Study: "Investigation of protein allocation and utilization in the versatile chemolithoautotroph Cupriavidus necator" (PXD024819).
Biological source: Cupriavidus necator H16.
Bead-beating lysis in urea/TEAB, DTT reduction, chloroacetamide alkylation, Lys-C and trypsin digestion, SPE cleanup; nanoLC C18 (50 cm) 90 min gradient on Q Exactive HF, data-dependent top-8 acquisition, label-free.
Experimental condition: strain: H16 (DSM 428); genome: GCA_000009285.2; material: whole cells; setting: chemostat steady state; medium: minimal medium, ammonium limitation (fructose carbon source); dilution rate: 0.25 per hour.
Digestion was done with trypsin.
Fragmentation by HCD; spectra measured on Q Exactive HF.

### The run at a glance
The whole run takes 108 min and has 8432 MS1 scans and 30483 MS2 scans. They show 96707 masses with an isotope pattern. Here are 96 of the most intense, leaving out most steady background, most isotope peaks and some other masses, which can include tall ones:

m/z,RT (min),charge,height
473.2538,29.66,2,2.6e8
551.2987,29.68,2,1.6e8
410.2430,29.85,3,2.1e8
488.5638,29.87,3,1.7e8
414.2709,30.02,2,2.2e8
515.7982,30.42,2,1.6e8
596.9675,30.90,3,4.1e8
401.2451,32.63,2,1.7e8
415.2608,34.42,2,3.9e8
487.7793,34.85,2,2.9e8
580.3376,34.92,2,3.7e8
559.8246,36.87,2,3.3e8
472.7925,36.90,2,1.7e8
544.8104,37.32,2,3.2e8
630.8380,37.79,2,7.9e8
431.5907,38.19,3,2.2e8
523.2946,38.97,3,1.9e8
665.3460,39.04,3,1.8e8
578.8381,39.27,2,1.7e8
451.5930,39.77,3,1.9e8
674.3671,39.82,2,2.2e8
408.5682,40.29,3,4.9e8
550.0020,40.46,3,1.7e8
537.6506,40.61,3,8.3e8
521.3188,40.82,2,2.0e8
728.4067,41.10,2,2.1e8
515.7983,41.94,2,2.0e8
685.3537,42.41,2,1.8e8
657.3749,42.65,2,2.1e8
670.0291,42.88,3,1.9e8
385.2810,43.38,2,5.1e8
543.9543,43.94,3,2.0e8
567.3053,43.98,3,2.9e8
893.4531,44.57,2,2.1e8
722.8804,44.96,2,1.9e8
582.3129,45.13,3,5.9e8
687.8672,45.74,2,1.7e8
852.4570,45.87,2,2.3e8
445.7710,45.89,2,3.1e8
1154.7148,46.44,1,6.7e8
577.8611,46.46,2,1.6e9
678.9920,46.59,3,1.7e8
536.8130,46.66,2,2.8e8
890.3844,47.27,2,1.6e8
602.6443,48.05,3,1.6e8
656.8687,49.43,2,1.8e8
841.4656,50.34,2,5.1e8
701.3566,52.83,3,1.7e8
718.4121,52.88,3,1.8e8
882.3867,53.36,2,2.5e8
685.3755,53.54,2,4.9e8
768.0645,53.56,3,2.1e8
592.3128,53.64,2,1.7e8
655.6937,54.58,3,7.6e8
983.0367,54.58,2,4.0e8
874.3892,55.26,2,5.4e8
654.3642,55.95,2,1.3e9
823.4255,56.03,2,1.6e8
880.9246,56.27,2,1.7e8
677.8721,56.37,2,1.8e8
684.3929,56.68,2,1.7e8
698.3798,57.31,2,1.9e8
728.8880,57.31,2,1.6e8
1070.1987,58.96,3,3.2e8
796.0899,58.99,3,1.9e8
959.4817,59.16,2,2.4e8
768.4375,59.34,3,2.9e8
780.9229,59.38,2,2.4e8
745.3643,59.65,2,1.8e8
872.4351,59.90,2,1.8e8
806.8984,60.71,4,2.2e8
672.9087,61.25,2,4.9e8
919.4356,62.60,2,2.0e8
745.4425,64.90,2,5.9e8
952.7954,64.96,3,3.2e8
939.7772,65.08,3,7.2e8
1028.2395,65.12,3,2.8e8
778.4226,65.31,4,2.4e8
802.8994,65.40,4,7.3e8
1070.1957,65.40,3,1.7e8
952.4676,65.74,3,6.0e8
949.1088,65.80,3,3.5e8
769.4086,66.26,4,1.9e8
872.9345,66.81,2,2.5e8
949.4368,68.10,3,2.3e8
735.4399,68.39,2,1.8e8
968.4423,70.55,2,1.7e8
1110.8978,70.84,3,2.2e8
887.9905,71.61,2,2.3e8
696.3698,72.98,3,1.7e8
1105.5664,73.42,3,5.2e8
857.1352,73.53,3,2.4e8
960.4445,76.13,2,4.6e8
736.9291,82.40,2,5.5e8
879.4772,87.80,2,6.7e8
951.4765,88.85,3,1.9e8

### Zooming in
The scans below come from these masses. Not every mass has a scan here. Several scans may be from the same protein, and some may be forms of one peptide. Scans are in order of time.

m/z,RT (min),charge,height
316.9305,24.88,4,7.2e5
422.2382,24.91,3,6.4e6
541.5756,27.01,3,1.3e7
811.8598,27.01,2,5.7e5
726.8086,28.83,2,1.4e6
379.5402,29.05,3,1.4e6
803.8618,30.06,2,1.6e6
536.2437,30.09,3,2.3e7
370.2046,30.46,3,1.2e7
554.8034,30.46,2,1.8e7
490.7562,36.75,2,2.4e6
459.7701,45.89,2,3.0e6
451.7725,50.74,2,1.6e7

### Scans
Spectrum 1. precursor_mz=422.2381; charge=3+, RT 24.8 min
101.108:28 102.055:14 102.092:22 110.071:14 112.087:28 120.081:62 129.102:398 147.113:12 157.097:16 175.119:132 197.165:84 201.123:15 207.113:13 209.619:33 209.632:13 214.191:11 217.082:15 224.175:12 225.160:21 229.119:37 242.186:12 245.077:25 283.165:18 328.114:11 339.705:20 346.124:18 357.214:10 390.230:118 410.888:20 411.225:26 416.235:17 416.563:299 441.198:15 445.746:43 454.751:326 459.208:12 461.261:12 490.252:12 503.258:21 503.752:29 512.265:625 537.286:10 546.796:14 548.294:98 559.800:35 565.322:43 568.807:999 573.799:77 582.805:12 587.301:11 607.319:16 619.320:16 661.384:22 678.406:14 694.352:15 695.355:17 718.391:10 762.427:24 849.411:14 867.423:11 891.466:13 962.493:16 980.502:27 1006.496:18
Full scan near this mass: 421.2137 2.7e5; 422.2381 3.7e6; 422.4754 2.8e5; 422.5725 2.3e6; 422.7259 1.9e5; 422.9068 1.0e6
Labelled peaks: 175.119 -> y1, 565.322 -> y4, 283.165 -> y4²⁺, 678.406 -> y5, 339.705 -> y5²⁺, 390.230 -> y6²⁺, 454.751 -> y7²⁺, 512.265 -> y8²⁺, 568.807 -> y9²⁺, 242.186 -> b2, 357.214 -> b3, 587.301 -> b5, 461.261 -> y3-NH3, 548.294 -> y4-NH3, 661.384 -> y5-NH3, 762.427 -> y6-NH3, 891.466 -> y7-NH3, 445.746 -> y7-H2O²⁺, 1006.496 -> y8-NH3, 503.258 -> y8-H2O²⁺, 503.752 -> y8-NH3²⁺, 559.800 -> y9-H2O²⁺, 224.175 -> b2-H2O, 225.160 -> b2-NH3, 537.286 -> b9-NH3²⁺, 101.108 -> a1, 214.191 -> a2, 416.235 -> parent-H2O³⁺, 416.563 -> parent-NH3³⁺, 201.123 -> internal-IS, 217.082 -> internal-DE-CO, 229.119 -> internal-LD, 245.077 -> internal-DE, 328.114 -> internal-DET-H2O, 346.124 -> internal-DET, 459.208 -> internal-LDET, 102.055 -> immonium E, 112.087 -> immonium R-NH3, 120.081 -> immonium F
ID: KLDETISFRR (very high)

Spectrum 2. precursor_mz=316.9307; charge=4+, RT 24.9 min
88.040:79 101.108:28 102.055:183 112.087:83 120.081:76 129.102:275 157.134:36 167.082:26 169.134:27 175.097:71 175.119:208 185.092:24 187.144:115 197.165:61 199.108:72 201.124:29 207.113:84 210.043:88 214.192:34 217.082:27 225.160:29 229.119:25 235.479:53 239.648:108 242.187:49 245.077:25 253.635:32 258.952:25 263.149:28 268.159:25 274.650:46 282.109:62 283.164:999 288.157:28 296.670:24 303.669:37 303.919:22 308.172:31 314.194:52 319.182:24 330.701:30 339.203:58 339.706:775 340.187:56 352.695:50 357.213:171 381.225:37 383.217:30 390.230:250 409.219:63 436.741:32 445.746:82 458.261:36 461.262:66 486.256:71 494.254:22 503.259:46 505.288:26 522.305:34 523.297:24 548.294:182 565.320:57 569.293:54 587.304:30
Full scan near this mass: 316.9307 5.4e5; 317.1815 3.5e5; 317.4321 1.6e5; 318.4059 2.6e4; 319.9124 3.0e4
Same neutral mass as scan 1, at another charge and at about the same time. The peaks in common include scan 1's b2, b3, b5, y1, y4, y4²⁺, y5²⁺ and y6²⁺.
Labelled peaks: 175.119 -> y1, 239.648 -> y3²⁺, 565.320 -> y4, 283.164 -> y4²⁺, 339.706 -> y5²⁺, 390.230 -> y6²⁺, 242.187 -> b2, 357.213 -> b3, 486.256 -> b4, 587.304 -> b5, 314.194 -> y2-NH3, 461.262 -> y3-NH3, 548.294 -> y4-NH3, 274.650 -> y4-NH3²⁺, 330.701 -> y5-H2O²⁺, 381.225 -> y6-H2O²⁺, 445.746 -> y7-H2O²⁺, 503.259 -> y8-H2O²⁺, 225.160 -> b2-NH3, 339.203 -> b3-H2O, 340.187 -> b3-NH3, 569.293 -> b5-H2O, 101.108 -> a1, 214.192 -> a2, 458.261 -> a4, 201.124 -> internal-IS, 217.082 -> internal-DE-CO, 229.119 -> internal-LD, 245.077 -> internal-DE, 88.040 -> immonium D, 102.055 -> immonium E, 112.087 -> immonium R-NH3, 120.081 -> immonium F
ID: KLDETISFRR (very high)

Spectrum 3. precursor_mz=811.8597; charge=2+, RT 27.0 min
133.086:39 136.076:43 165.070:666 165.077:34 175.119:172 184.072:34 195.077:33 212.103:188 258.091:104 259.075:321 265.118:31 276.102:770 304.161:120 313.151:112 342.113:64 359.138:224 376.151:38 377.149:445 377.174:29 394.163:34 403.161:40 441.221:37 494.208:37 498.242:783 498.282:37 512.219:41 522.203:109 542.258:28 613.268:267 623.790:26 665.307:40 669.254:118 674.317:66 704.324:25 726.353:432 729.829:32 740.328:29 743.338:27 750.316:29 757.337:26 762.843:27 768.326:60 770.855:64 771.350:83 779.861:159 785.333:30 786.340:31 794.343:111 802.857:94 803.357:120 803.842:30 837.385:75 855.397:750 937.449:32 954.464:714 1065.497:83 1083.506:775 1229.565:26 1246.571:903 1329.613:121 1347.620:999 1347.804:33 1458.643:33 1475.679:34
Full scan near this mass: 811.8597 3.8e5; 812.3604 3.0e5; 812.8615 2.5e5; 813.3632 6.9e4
Labelled peaks: 175.119 -> y1, 304.161 -> y2, 441.221 -> y3, 498.242 -> y4, 613.268 -> y5, 726.353 -> y6, 855.397 -> y7, 954.464 -> y8, 1083.506 -> y9, 542.258 -> y9²⁺, 1246.571 -> y10, 623.790 -> y10²⁺, 1347.620 -> y11, 674.317 -> y11²⁺, 1475.679 -> y12, 276.102 -> b2, 377.149 -> b3, 669.254 -> b5, 768.326 -> b6, 837.385 -> y7-H2O, 1065.497 -> y9-H2O, 1329.613 -> y11-H2O, 665.307 -> y11-H2O²⁺, 1458.643 -> y12-NH3, 729.829 -> y12-NH3²⁺, 212.103 -> b2-CH4SO, 258.091 -> b2-H2O, 259.075 -> b2-NH3, 313.151 -> b3-CH4SO, 359.138 -> b3-H2O, 522.203 -> b4-H2O, 704.324 -> b6-CH4SO, 750.316 -> b6-H2O, 740.328 -> a6, 779.861 -> parent-CH4SO²⁺, 802.857 -> parent-H2O²⁺, 265.118 -> internal-TY, 376.151 -> internal-TYE-H2O, 394.163 -> internal-TYE, 136.076 -> immonium Y, 803.357 -> parent-H2O²⁺ M+1
ID: M[Oxidation]QTYEVELDGHER (very high)

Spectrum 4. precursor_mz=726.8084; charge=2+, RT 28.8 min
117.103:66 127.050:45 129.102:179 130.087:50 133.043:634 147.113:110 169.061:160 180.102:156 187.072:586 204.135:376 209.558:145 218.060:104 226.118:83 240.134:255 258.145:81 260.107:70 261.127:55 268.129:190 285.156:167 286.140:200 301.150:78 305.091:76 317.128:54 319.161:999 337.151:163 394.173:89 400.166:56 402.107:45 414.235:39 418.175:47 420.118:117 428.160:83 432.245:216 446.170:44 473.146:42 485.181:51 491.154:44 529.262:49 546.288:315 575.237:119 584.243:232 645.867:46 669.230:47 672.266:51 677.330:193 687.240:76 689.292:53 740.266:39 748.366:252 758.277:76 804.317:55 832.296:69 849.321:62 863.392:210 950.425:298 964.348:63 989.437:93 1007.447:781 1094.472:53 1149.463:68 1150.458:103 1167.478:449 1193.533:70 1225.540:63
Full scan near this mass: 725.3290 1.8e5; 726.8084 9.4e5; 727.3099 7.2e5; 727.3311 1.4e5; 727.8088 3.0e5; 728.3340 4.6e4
Labelled peaks: 147.113 -> y1, 204.135 -> y2, 319.161 -> y3, 432.245 -> y4, 546.288 -> y5, 677.330 -> y6, 748.366 -> y7, 863.392 -> y8, 950.425 -> y9, 1007.447 -> y10, 1167.478 -> y11, 584.243 -> y11²⁺, 187.072 -> b2, 286.140 -> b3, 446.170 -> b4, 129.102 -> y1-H2O, 130.087 -> y1-NH3, 301.150 -> y3-H2O, 414.235 -> y4-H2O, 529.262 -> y5-NH3, 989.437 -> y10-H2O, 1149.463 -> y11-H2O, 1150.458 -> y11-NH3, 575.237 -> y11-H2O²⁺, 169.061 -> b2-H2O, 268.129 -> b3-H2O, 428.160 -> b4-H2O, 485.181 -> b5-H2O, 687.240 -> b7-H2O, 758.277 -> b8-H2O, 258.145 -> a3, 418.175 -> a4, 218.060 -> internal-C[Carbamidomethyl]G, 260.107 -> internal-VC[Carbamidomethyl], 305.091 -> internal-C[Carbamidomethyl]GS, 317.128 -> internal-GVC[Carbamidomethyl], 420.118 -> internal-C[Carbamidomethyl]GSD, 133.043 -> immonium C(cam)
ID: EGVC[Carbamidomethyl]GSDAMNIN[Deamidated]GK (very high)

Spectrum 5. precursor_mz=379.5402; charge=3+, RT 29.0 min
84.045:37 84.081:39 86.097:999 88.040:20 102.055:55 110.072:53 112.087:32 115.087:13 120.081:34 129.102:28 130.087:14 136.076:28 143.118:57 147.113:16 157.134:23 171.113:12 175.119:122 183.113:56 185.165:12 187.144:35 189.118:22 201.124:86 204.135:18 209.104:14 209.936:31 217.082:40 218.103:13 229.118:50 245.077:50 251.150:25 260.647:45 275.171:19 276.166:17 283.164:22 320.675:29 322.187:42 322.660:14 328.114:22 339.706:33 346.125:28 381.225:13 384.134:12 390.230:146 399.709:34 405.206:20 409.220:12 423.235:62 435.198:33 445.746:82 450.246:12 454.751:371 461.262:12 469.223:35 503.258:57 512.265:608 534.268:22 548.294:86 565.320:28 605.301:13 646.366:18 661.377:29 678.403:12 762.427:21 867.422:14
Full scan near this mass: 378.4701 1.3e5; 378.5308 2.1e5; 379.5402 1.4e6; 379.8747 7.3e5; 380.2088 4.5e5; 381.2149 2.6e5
Relative to scan 1, this peptide measures about 128.09 Da lighter. Recurring here: scan 1's y1, y4, y4²⁺, y5, y5²⁺, y6²⁺, y7²⁺ and y8²⁺. Shifted by that mass: scan 1's b3 to 229.118 (b2 here).
Labelled peaks: 175.119 -> y1, 565.320 -> y4, 283.164 -> y4²⁺, 678.403 -> y5, 339.706 -> y5²⁺, 390.230 -> y6²⁺, 454.751 -> y7²⁺, 512.265 -> y8²⁺, 229.118 -> b2, 461.262 -> y3-NH3, 548.294 -> y4-NH3, 661.377 -> y5-NH3, 762.427 -> y6-NH3, 381.225 -> y6-H2O²⁺, 445.746 -> y7-H2O²⁺, 503.258 -> y8-H2O²⁺, 201.124 -> a2, 217.082 -> internal-DE-CO, 245.077 -> internal-DE, 328.114 -> internal-DET-H2O, 346.125 -> internal-DET, 84.045 -> immonium E-H2O, 86.097 -> immonium L/I, 88.040 -> immonium D, 102.055 -> immonium E, 112.087 -> immonium R-NH3, 120.081 -> immonium F
ID: LDETISFRR (very high)

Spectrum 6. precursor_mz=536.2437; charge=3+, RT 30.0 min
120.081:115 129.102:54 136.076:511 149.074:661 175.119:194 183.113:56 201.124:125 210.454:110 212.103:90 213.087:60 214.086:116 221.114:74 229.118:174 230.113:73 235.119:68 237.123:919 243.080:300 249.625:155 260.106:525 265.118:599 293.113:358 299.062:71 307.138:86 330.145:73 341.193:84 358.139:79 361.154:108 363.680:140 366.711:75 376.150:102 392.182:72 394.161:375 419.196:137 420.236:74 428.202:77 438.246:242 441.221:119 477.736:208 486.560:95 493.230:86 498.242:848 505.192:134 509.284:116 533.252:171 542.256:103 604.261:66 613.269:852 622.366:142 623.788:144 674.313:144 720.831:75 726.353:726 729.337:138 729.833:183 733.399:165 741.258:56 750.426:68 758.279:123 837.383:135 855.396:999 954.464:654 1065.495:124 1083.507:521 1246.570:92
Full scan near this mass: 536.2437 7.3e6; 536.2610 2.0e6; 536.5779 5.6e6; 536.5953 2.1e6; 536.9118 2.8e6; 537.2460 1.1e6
Relative to scan 3, the neutral mass is about 16.00 Da lighter. The peaks in common include scan 3's y6, y7, y8, y9, y9²⁺, y10, y10²⁺ and y11²⁺. Moved by the same mass: scan 3's b2 to 260.106, b3 to 361.154.
Labelled peaks: 175.119 -> y1, 441.221 -> y3, 221.114 -> y3²⁺, 498.242 -> y4, 249.625 -> y4²⁺, 613.269 -> y5, 307.138 -> y5²⁺, 726.353 -> y6, 363.680 -> y6²⁺, 855.396 -> y7, 428.202 -> y7²⁺, 954.464 -> y8, 477.736 -> y8²⁺, 1083.507 -> y9, 542.256 -> y9²⁺, 1246.570 -> y10, 623.788 -> y10²⁺, 674.313 -> y11²⁺, 260.106 -> b2, 361.154 -> b3, 837.383 -> y7-H2O, 419.196 -> y7-H2O²⁺, 1065.495 -> y9-H2O, 533.252 -> y9-H2O²⁺, 729.337 -> y12-H2O²⁺, 729.833 -> y12-NH3²⁺, 243.080 -> b2-NH3, 201.124 -> internal-EV-CO, 212.103 -> internal-QT-H2O, 229.118 -> internal-EV, 230.113 -> internal-QT, 237.123 -> internal-TY-CO, 265.118 -> internal-TY, 293.113 -> internal-YE, 376.150 -> internal-TYE-H2O, 392.182 -> internal-YEV, 394.161 -> internal-TYE, 493.230 -> internal-TYEV, 136.076 -> immonium Y
ID: MQTYEVELDGHER (very high)
Likely also present: FM[Oxidation]NEYGVQLAPHGK, charge 3, m/z 536.26; its peaks: 341.193 -> y3, 438.246 -> y4, 509.284 -> y5, 622.366 -> y6, 750.426 -> y7, 758.279 -> b6

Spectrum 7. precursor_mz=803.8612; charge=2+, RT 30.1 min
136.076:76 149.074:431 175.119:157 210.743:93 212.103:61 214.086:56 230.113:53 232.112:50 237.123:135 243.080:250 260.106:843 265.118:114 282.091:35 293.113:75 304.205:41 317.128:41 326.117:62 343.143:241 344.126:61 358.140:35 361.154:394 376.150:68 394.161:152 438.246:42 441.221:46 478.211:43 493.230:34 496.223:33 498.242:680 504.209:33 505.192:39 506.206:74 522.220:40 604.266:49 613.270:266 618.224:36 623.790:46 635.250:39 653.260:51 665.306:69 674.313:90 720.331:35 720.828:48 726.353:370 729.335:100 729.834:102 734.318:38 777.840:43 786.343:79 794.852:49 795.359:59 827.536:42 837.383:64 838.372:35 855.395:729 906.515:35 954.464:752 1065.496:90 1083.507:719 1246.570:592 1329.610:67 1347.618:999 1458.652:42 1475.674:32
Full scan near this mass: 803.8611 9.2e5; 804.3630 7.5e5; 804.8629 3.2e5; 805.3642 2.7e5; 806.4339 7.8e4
Same neutral mass as scan 6, in a different charge state and at about the same time. The peaks in common include scan 6's y5, y6, y7, y8, y9, y10, y10²⁺ and y11²⁺.
Labelled peaks: 175.119 -> y1, 441.221 -> y3, 498.242 -> y4, 613.270 -> y5, 726.353 -> y6, 855.395 -> y7, 954.464 -> y8, 1083.507 -> y9, 1246.570 -> y10, 623.790 -> y10²⁺, 1347.618 -> y11, 674.313 -> y11²⁺, 1475.674 -> y12, 260.106 -> b2, 361.154 -> b3, 653.260 -> b5, 837.383 -> y7-H2O, 838.372 -> y7-NH3, 1065.496 -> y9-H2O, 1329.610 -> y11-H2O, 665.306 -> y11-H2O²⁺, 1458.652 -> y12-NH3, 729.335 -> y12-H2O²⁺, 729.834 -> y12-NH3²⁺, 243.080 -> b2-NH3, 343.143 -> b3-H2O, 344.126 -> b3-NH3, 506.206 -> b4-H2O, 635.250 -> b5-H2O, 734.318 -> b6-H2O, 232.112 -> a2, 794.852 -> parent-H2O²⁺, 212.103 -> internal-QT-H2O, 230.113 -> internal-QT, 237.123 -> internal-TY-CO, 265.118 -> internal-TY, 293.113 -> internal-YE, 376.150 -> internal-TYE-H2O, 394.161 -> internal-TYE, 493.230 -> internal-TYEV, 522.220 -> internal-QTYE, 136.076 -> immonium Y, 795.359 -> parent-H2O²⁺ M+1
ID: MQTYEVELDGHER (very high)

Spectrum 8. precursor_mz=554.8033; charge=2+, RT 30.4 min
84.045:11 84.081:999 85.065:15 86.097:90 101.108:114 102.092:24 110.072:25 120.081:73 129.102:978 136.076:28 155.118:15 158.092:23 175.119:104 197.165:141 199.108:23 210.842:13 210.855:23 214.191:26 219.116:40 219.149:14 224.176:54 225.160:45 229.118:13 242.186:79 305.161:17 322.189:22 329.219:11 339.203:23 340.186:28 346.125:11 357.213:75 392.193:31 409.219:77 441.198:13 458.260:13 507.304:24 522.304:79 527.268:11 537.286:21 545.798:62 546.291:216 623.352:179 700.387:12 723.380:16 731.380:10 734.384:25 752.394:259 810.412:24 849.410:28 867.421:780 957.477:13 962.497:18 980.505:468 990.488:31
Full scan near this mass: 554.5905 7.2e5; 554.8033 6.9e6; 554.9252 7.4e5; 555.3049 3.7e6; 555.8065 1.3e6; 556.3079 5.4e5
Compared with scan 1, this peptide measures about 156.10 Da lighter. Shared peaks include that scan's b2, b3 and y1. Moved by the same mass: that scan's y4 to 409.219 (y3 here), y5 to 522.304 (y4 here).
Labelled peaks: 175.119 -> y1, 322.189 -> y2, 409.219 -> y3, 522.304 -> y4, 623.352 -> y5, 752.394 -> y6, 867.421 -> y7, 980.505 -> y8, 242.186 -> b2, 357.213 -> b3, 700.387 -> b6, 158.092 -> y1-NH3, 305.161 -> y2-NH3, 392.193 -> y3-NH3, 734.384 -> y6-H2O, 849.410 -> y7-H2O, 962.497 -> y8-H2O, 224.176 -> b2-H2O, 225.160 -> b2-NH3, 339.203 -> b3-H2O, 340.186 -> b3-NH3, 101.108 -> a1, 214.191 -> a2, 329.219 -> a3, 545.798 -> parent-H2O²⁺, 546.291 -> parent-NH3²⁺, 229.118 -> internal-LD, 346.125 -> internal-DET, 84.045 -> immonium E-H2O, 84.081 -> immonium K-NH3, 86.097 -> immonium L/I, 120.081 -> immonium F
ID: KLDETISFR (very high)
Likely also present: M[Oxidation]VDGAGSAFSTDGFRK, charge 3, m/z 554.59; its peaks: 507.304 -> y4, 723.380 -> y6, 810.412 -> y7, 957.477 -> y8

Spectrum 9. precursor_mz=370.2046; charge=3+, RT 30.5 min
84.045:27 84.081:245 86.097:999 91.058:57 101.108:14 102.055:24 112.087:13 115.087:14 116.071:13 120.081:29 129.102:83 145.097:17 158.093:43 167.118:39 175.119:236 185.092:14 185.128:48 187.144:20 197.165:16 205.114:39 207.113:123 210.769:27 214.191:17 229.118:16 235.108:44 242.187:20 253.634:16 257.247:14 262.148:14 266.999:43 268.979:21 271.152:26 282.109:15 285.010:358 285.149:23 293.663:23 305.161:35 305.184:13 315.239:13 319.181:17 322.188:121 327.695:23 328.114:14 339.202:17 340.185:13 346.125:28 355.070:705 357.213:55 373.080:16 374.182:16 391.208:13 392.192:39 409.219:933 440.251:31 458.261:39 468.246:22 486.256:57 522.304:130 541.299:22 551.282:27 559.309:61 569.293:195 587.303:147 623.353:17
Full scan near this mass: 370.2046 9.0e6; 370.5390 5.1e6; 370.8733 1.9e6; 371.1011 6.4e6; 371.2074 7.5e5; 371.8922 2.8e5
The same neutral mass as scan 8, in a different charge state and at about the same time. Recurring here: scan 8's b2, b3, y1, y2, y3, y4 and y5.
Labelled peaks: 175.119 -> y1, 322.188 -> y2, 409.219 -> y3, 205.114 -> y3²⁺, 522.304 -> y4, 623.353 -> y5, 242.187 -> b2, 357.213 -> b3, 486.256 -> b4, 587.303 -> b5, 158.093 -> y1-NH3, 305.161 -> y2-NH3, 391.208 -> y3-H2O, 392.192 -> y3-NH3, 339.202 -> b3-H2O, 340.185 -> b3-NH3, 468.246 -> b4-H2O, 569.293 -> b5-H2O, 285.149 -> b5-H2O²⁺, 101.108 -> a1, 214.191 -> a2, 458.261 -> a4, 559.309 -> a5, 207.113 -> internal-SF-CO, 229.118 -> internal-LD, 235.108 -> internal-SF, 328.114 -> internal-DET-H2O, 346.125 -> internal-DET, 84.045 -> immonium E-H2O, 84.081 -> immonium K-NH3, 86.097 -> immonium L/I, 102.055 -> immonium E, 112.087 -> immonium R-NH3, 120.081 -> immonium F
ID: KLDETISFR (very high)

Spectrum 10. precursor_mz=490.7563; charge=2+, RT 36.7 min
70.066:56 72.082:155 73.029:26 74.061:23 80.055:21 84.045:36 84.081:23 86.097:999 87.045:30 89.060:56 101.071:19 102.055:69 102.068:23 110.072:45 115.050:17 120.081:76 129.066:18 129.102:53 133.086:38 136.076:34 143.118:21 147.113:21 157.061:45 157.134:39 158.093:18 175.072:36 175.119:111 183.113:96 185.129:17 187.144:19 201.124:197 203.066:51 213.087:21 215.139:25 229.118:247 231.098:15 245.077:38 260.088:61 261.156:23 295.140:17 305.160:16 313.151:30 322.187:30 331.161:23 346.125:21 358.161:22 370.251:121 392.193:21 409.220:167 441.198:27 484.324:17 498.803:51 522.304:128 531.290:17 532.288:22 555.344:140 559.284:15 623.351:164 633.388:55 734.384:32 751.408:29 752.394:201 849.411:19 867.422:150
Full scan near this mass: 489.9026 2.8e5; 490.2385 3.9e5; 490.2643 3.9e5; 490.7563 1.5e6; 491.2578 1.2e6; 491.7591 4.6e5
Compared with scan 9, this peptide measures about 128.09 Da lighter. Shared peaks include scan 9's y1, y2, y3, y4 and y5. Shifted by that mass: scan 9's b3 to 229.118 (b2 here), b4 to 358.161 (b3 here).
Labelled peaks: 175.119 -> y1, 322.187 -> y2, 409.220 -> y3, 522.304 -> y4, 623.351 -> y5, 752.394 -> y6, 867.422 -> y7, 229.118 -> b2, 358.161 -> b3, 158.093 -> y1-NH3, 305.160 -> y2-NH3, 392.193 -> y3-NH3, 734.384 -> y6-H2O, 849.411 -> y7-H2O, 441.198 -> b4-H2O, 201.124 -> a2, 187.144 -> internal-TI-CO, 213.087 -> internal-ET-H2O, 215.139 -> internal-TI, 231.098 -> internal-ET, 245.077 -> internal-DE, 346.125 -> internal-DET, 74.061 -> immonium T, 84.045 -> immonium E-H2O, 86.097 -> immonium L/I, 102.055 -> immonium E, 120.081 -> immonium F
ID: LDETISFR (very high)

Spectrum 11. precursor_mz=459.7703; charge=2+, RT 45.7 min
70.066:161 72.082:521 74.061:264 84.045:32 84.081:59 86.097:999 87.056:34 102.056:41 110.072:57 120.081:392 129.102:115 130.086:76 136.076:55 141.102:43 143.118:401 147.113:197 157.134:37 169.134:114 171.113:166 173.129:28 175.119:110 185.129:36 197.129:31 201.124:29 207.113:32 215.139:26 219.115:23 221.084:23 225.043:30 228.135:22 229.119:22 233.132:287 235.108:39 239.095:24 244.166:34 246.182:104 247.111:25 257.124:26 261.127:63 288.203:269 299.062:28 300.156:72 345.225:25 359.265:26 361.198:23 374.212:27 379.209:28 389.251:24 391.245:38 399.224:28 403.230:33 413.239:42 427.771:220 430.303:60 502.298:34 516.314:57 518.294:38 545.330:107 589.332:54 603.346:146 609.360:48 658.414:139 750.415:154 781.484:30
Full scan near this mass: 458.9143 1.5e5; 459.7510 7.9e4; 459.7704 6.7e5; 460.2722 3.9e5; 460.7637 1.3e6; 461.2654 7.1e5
Labelled peaks: 147.113 -> y1, 246.182 -> y2, 359.265 -> y3, 430.303 -> y4, 545.330 -> y5, 658.414 -> y6, 261.127 -> b2, 374.212 -> b3, 129.102 -> y1-H2O, 130.086 -> y1-NH3, 197.129 -> b2-CH4SO, 609.360 -> b6-CH4SO, 233.132 -> a2, 427.771 -> parent-CH4SO²⁺, 300.156 -> internal-LDA, 399.224 -> internal-DALV, 413.239 -> internal-LLDA, 72.082 -> immonium V, 84.081 -> immonium K-NH3, 86.097 -> immonium L/I
ID: M[Oxidation]LLDALVK (very high)

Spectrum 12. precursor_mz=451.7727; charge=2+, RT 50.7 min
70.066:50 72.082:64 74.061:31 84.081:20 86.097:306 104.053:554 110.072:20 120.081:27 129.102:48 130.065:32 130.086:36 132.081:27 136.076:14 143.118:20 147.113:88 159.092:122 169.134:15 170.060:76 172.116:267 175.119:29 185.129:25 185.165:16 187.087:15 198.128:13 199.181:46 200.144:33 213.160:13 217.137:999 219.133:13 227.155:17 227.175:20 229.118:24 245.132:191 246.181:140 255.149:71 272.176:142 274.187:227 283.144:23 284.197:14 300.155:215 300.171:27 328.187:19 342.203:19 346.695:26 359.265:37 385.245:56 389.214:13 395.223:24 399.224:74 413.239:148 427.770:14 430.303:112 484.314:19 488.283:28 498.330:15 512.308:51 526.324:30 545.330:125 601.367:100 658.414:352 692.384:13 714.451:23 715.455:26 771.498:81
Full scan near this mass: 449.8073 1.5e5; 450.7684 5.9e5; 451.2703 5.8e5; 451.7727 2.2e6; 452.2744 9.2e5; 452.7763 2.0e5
Compared with scan 11, this peptide measures about 16.00 Da lighter. The peaks in common include scan 11's y1, y2, y3, y4, y5 and y6. Shifted by that mass: scan 11's b2 to 245.132.
Labelled peaks: 147.113 -> y1, 246.181 -> y2, 359.265 -> y3, 430.303 -> y4, 545.330 -> y5, 658.414 -> y6, 771.498 -> y7, 245.132 -> b2, 129.102 -> y1-H2O, 130.086 -> y1-NH3, 217.137 -> a2, 185.129 -> internal-AL, 185.165 -> internal-LV-CO, 199.181 -> internal-LL-CO, 213.160 -> internal-LV, 227.175 -> internal-LL, 229.118 -> internal-LD, 284.197 -> internal-ALV, 300.155 -> internal-LDA, 342.203 -> internal-LLD, 399.224 -> internal-DALV, 413.239 -> internal-LLDA, 72.082 -> immonium V, 84.081 -> immonium K-NH3, 86.097 -> immonium L/I, 104.053 -> immonium M
ID: MLLDALVK (very high)

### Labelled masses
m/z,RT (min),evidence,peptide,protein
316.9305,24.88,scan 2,KLDETISFRR,sdhB
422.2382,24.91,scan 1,KLDETISFRR,sdhB
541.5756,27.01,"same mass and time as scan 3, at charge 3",M[Oxidation]QTYEVELDGHER,sdhB
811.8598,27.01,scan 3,M[Oxidation]QTYEVELDGHER,sdhB
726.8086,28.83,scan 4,EGVC[Carbamidomethyl]GSDAMNIN[Deamidated]GK,sdhB
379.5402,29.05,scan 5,LDETISFRR,sdhB
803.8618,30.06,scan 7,MQTYEVELDGHER,sdhB
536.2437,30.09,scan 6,MQTYEVELDGHER,sdhB
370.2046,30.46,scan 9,KLDETISFR,sdhB
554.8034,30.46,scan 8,KLDETISFR,sdhB
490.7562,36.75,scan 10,LDETISFR,sdhB
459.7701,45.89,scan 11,M[Oxidation]LLDALVK,sdhB
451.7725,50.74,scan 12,MLLDALVK,sdhB

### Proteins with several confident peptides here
- Scans 1, 2, 3, 4, 5, 6, 7, 8, 9, 10, 11 and 12: 7 peptides of Succinate dehydrogenase iron-sulfur subunit (sdhB, Q0K8G0). These scans cover residues 20-40, 43-52 and 56-69 of its 233 residues.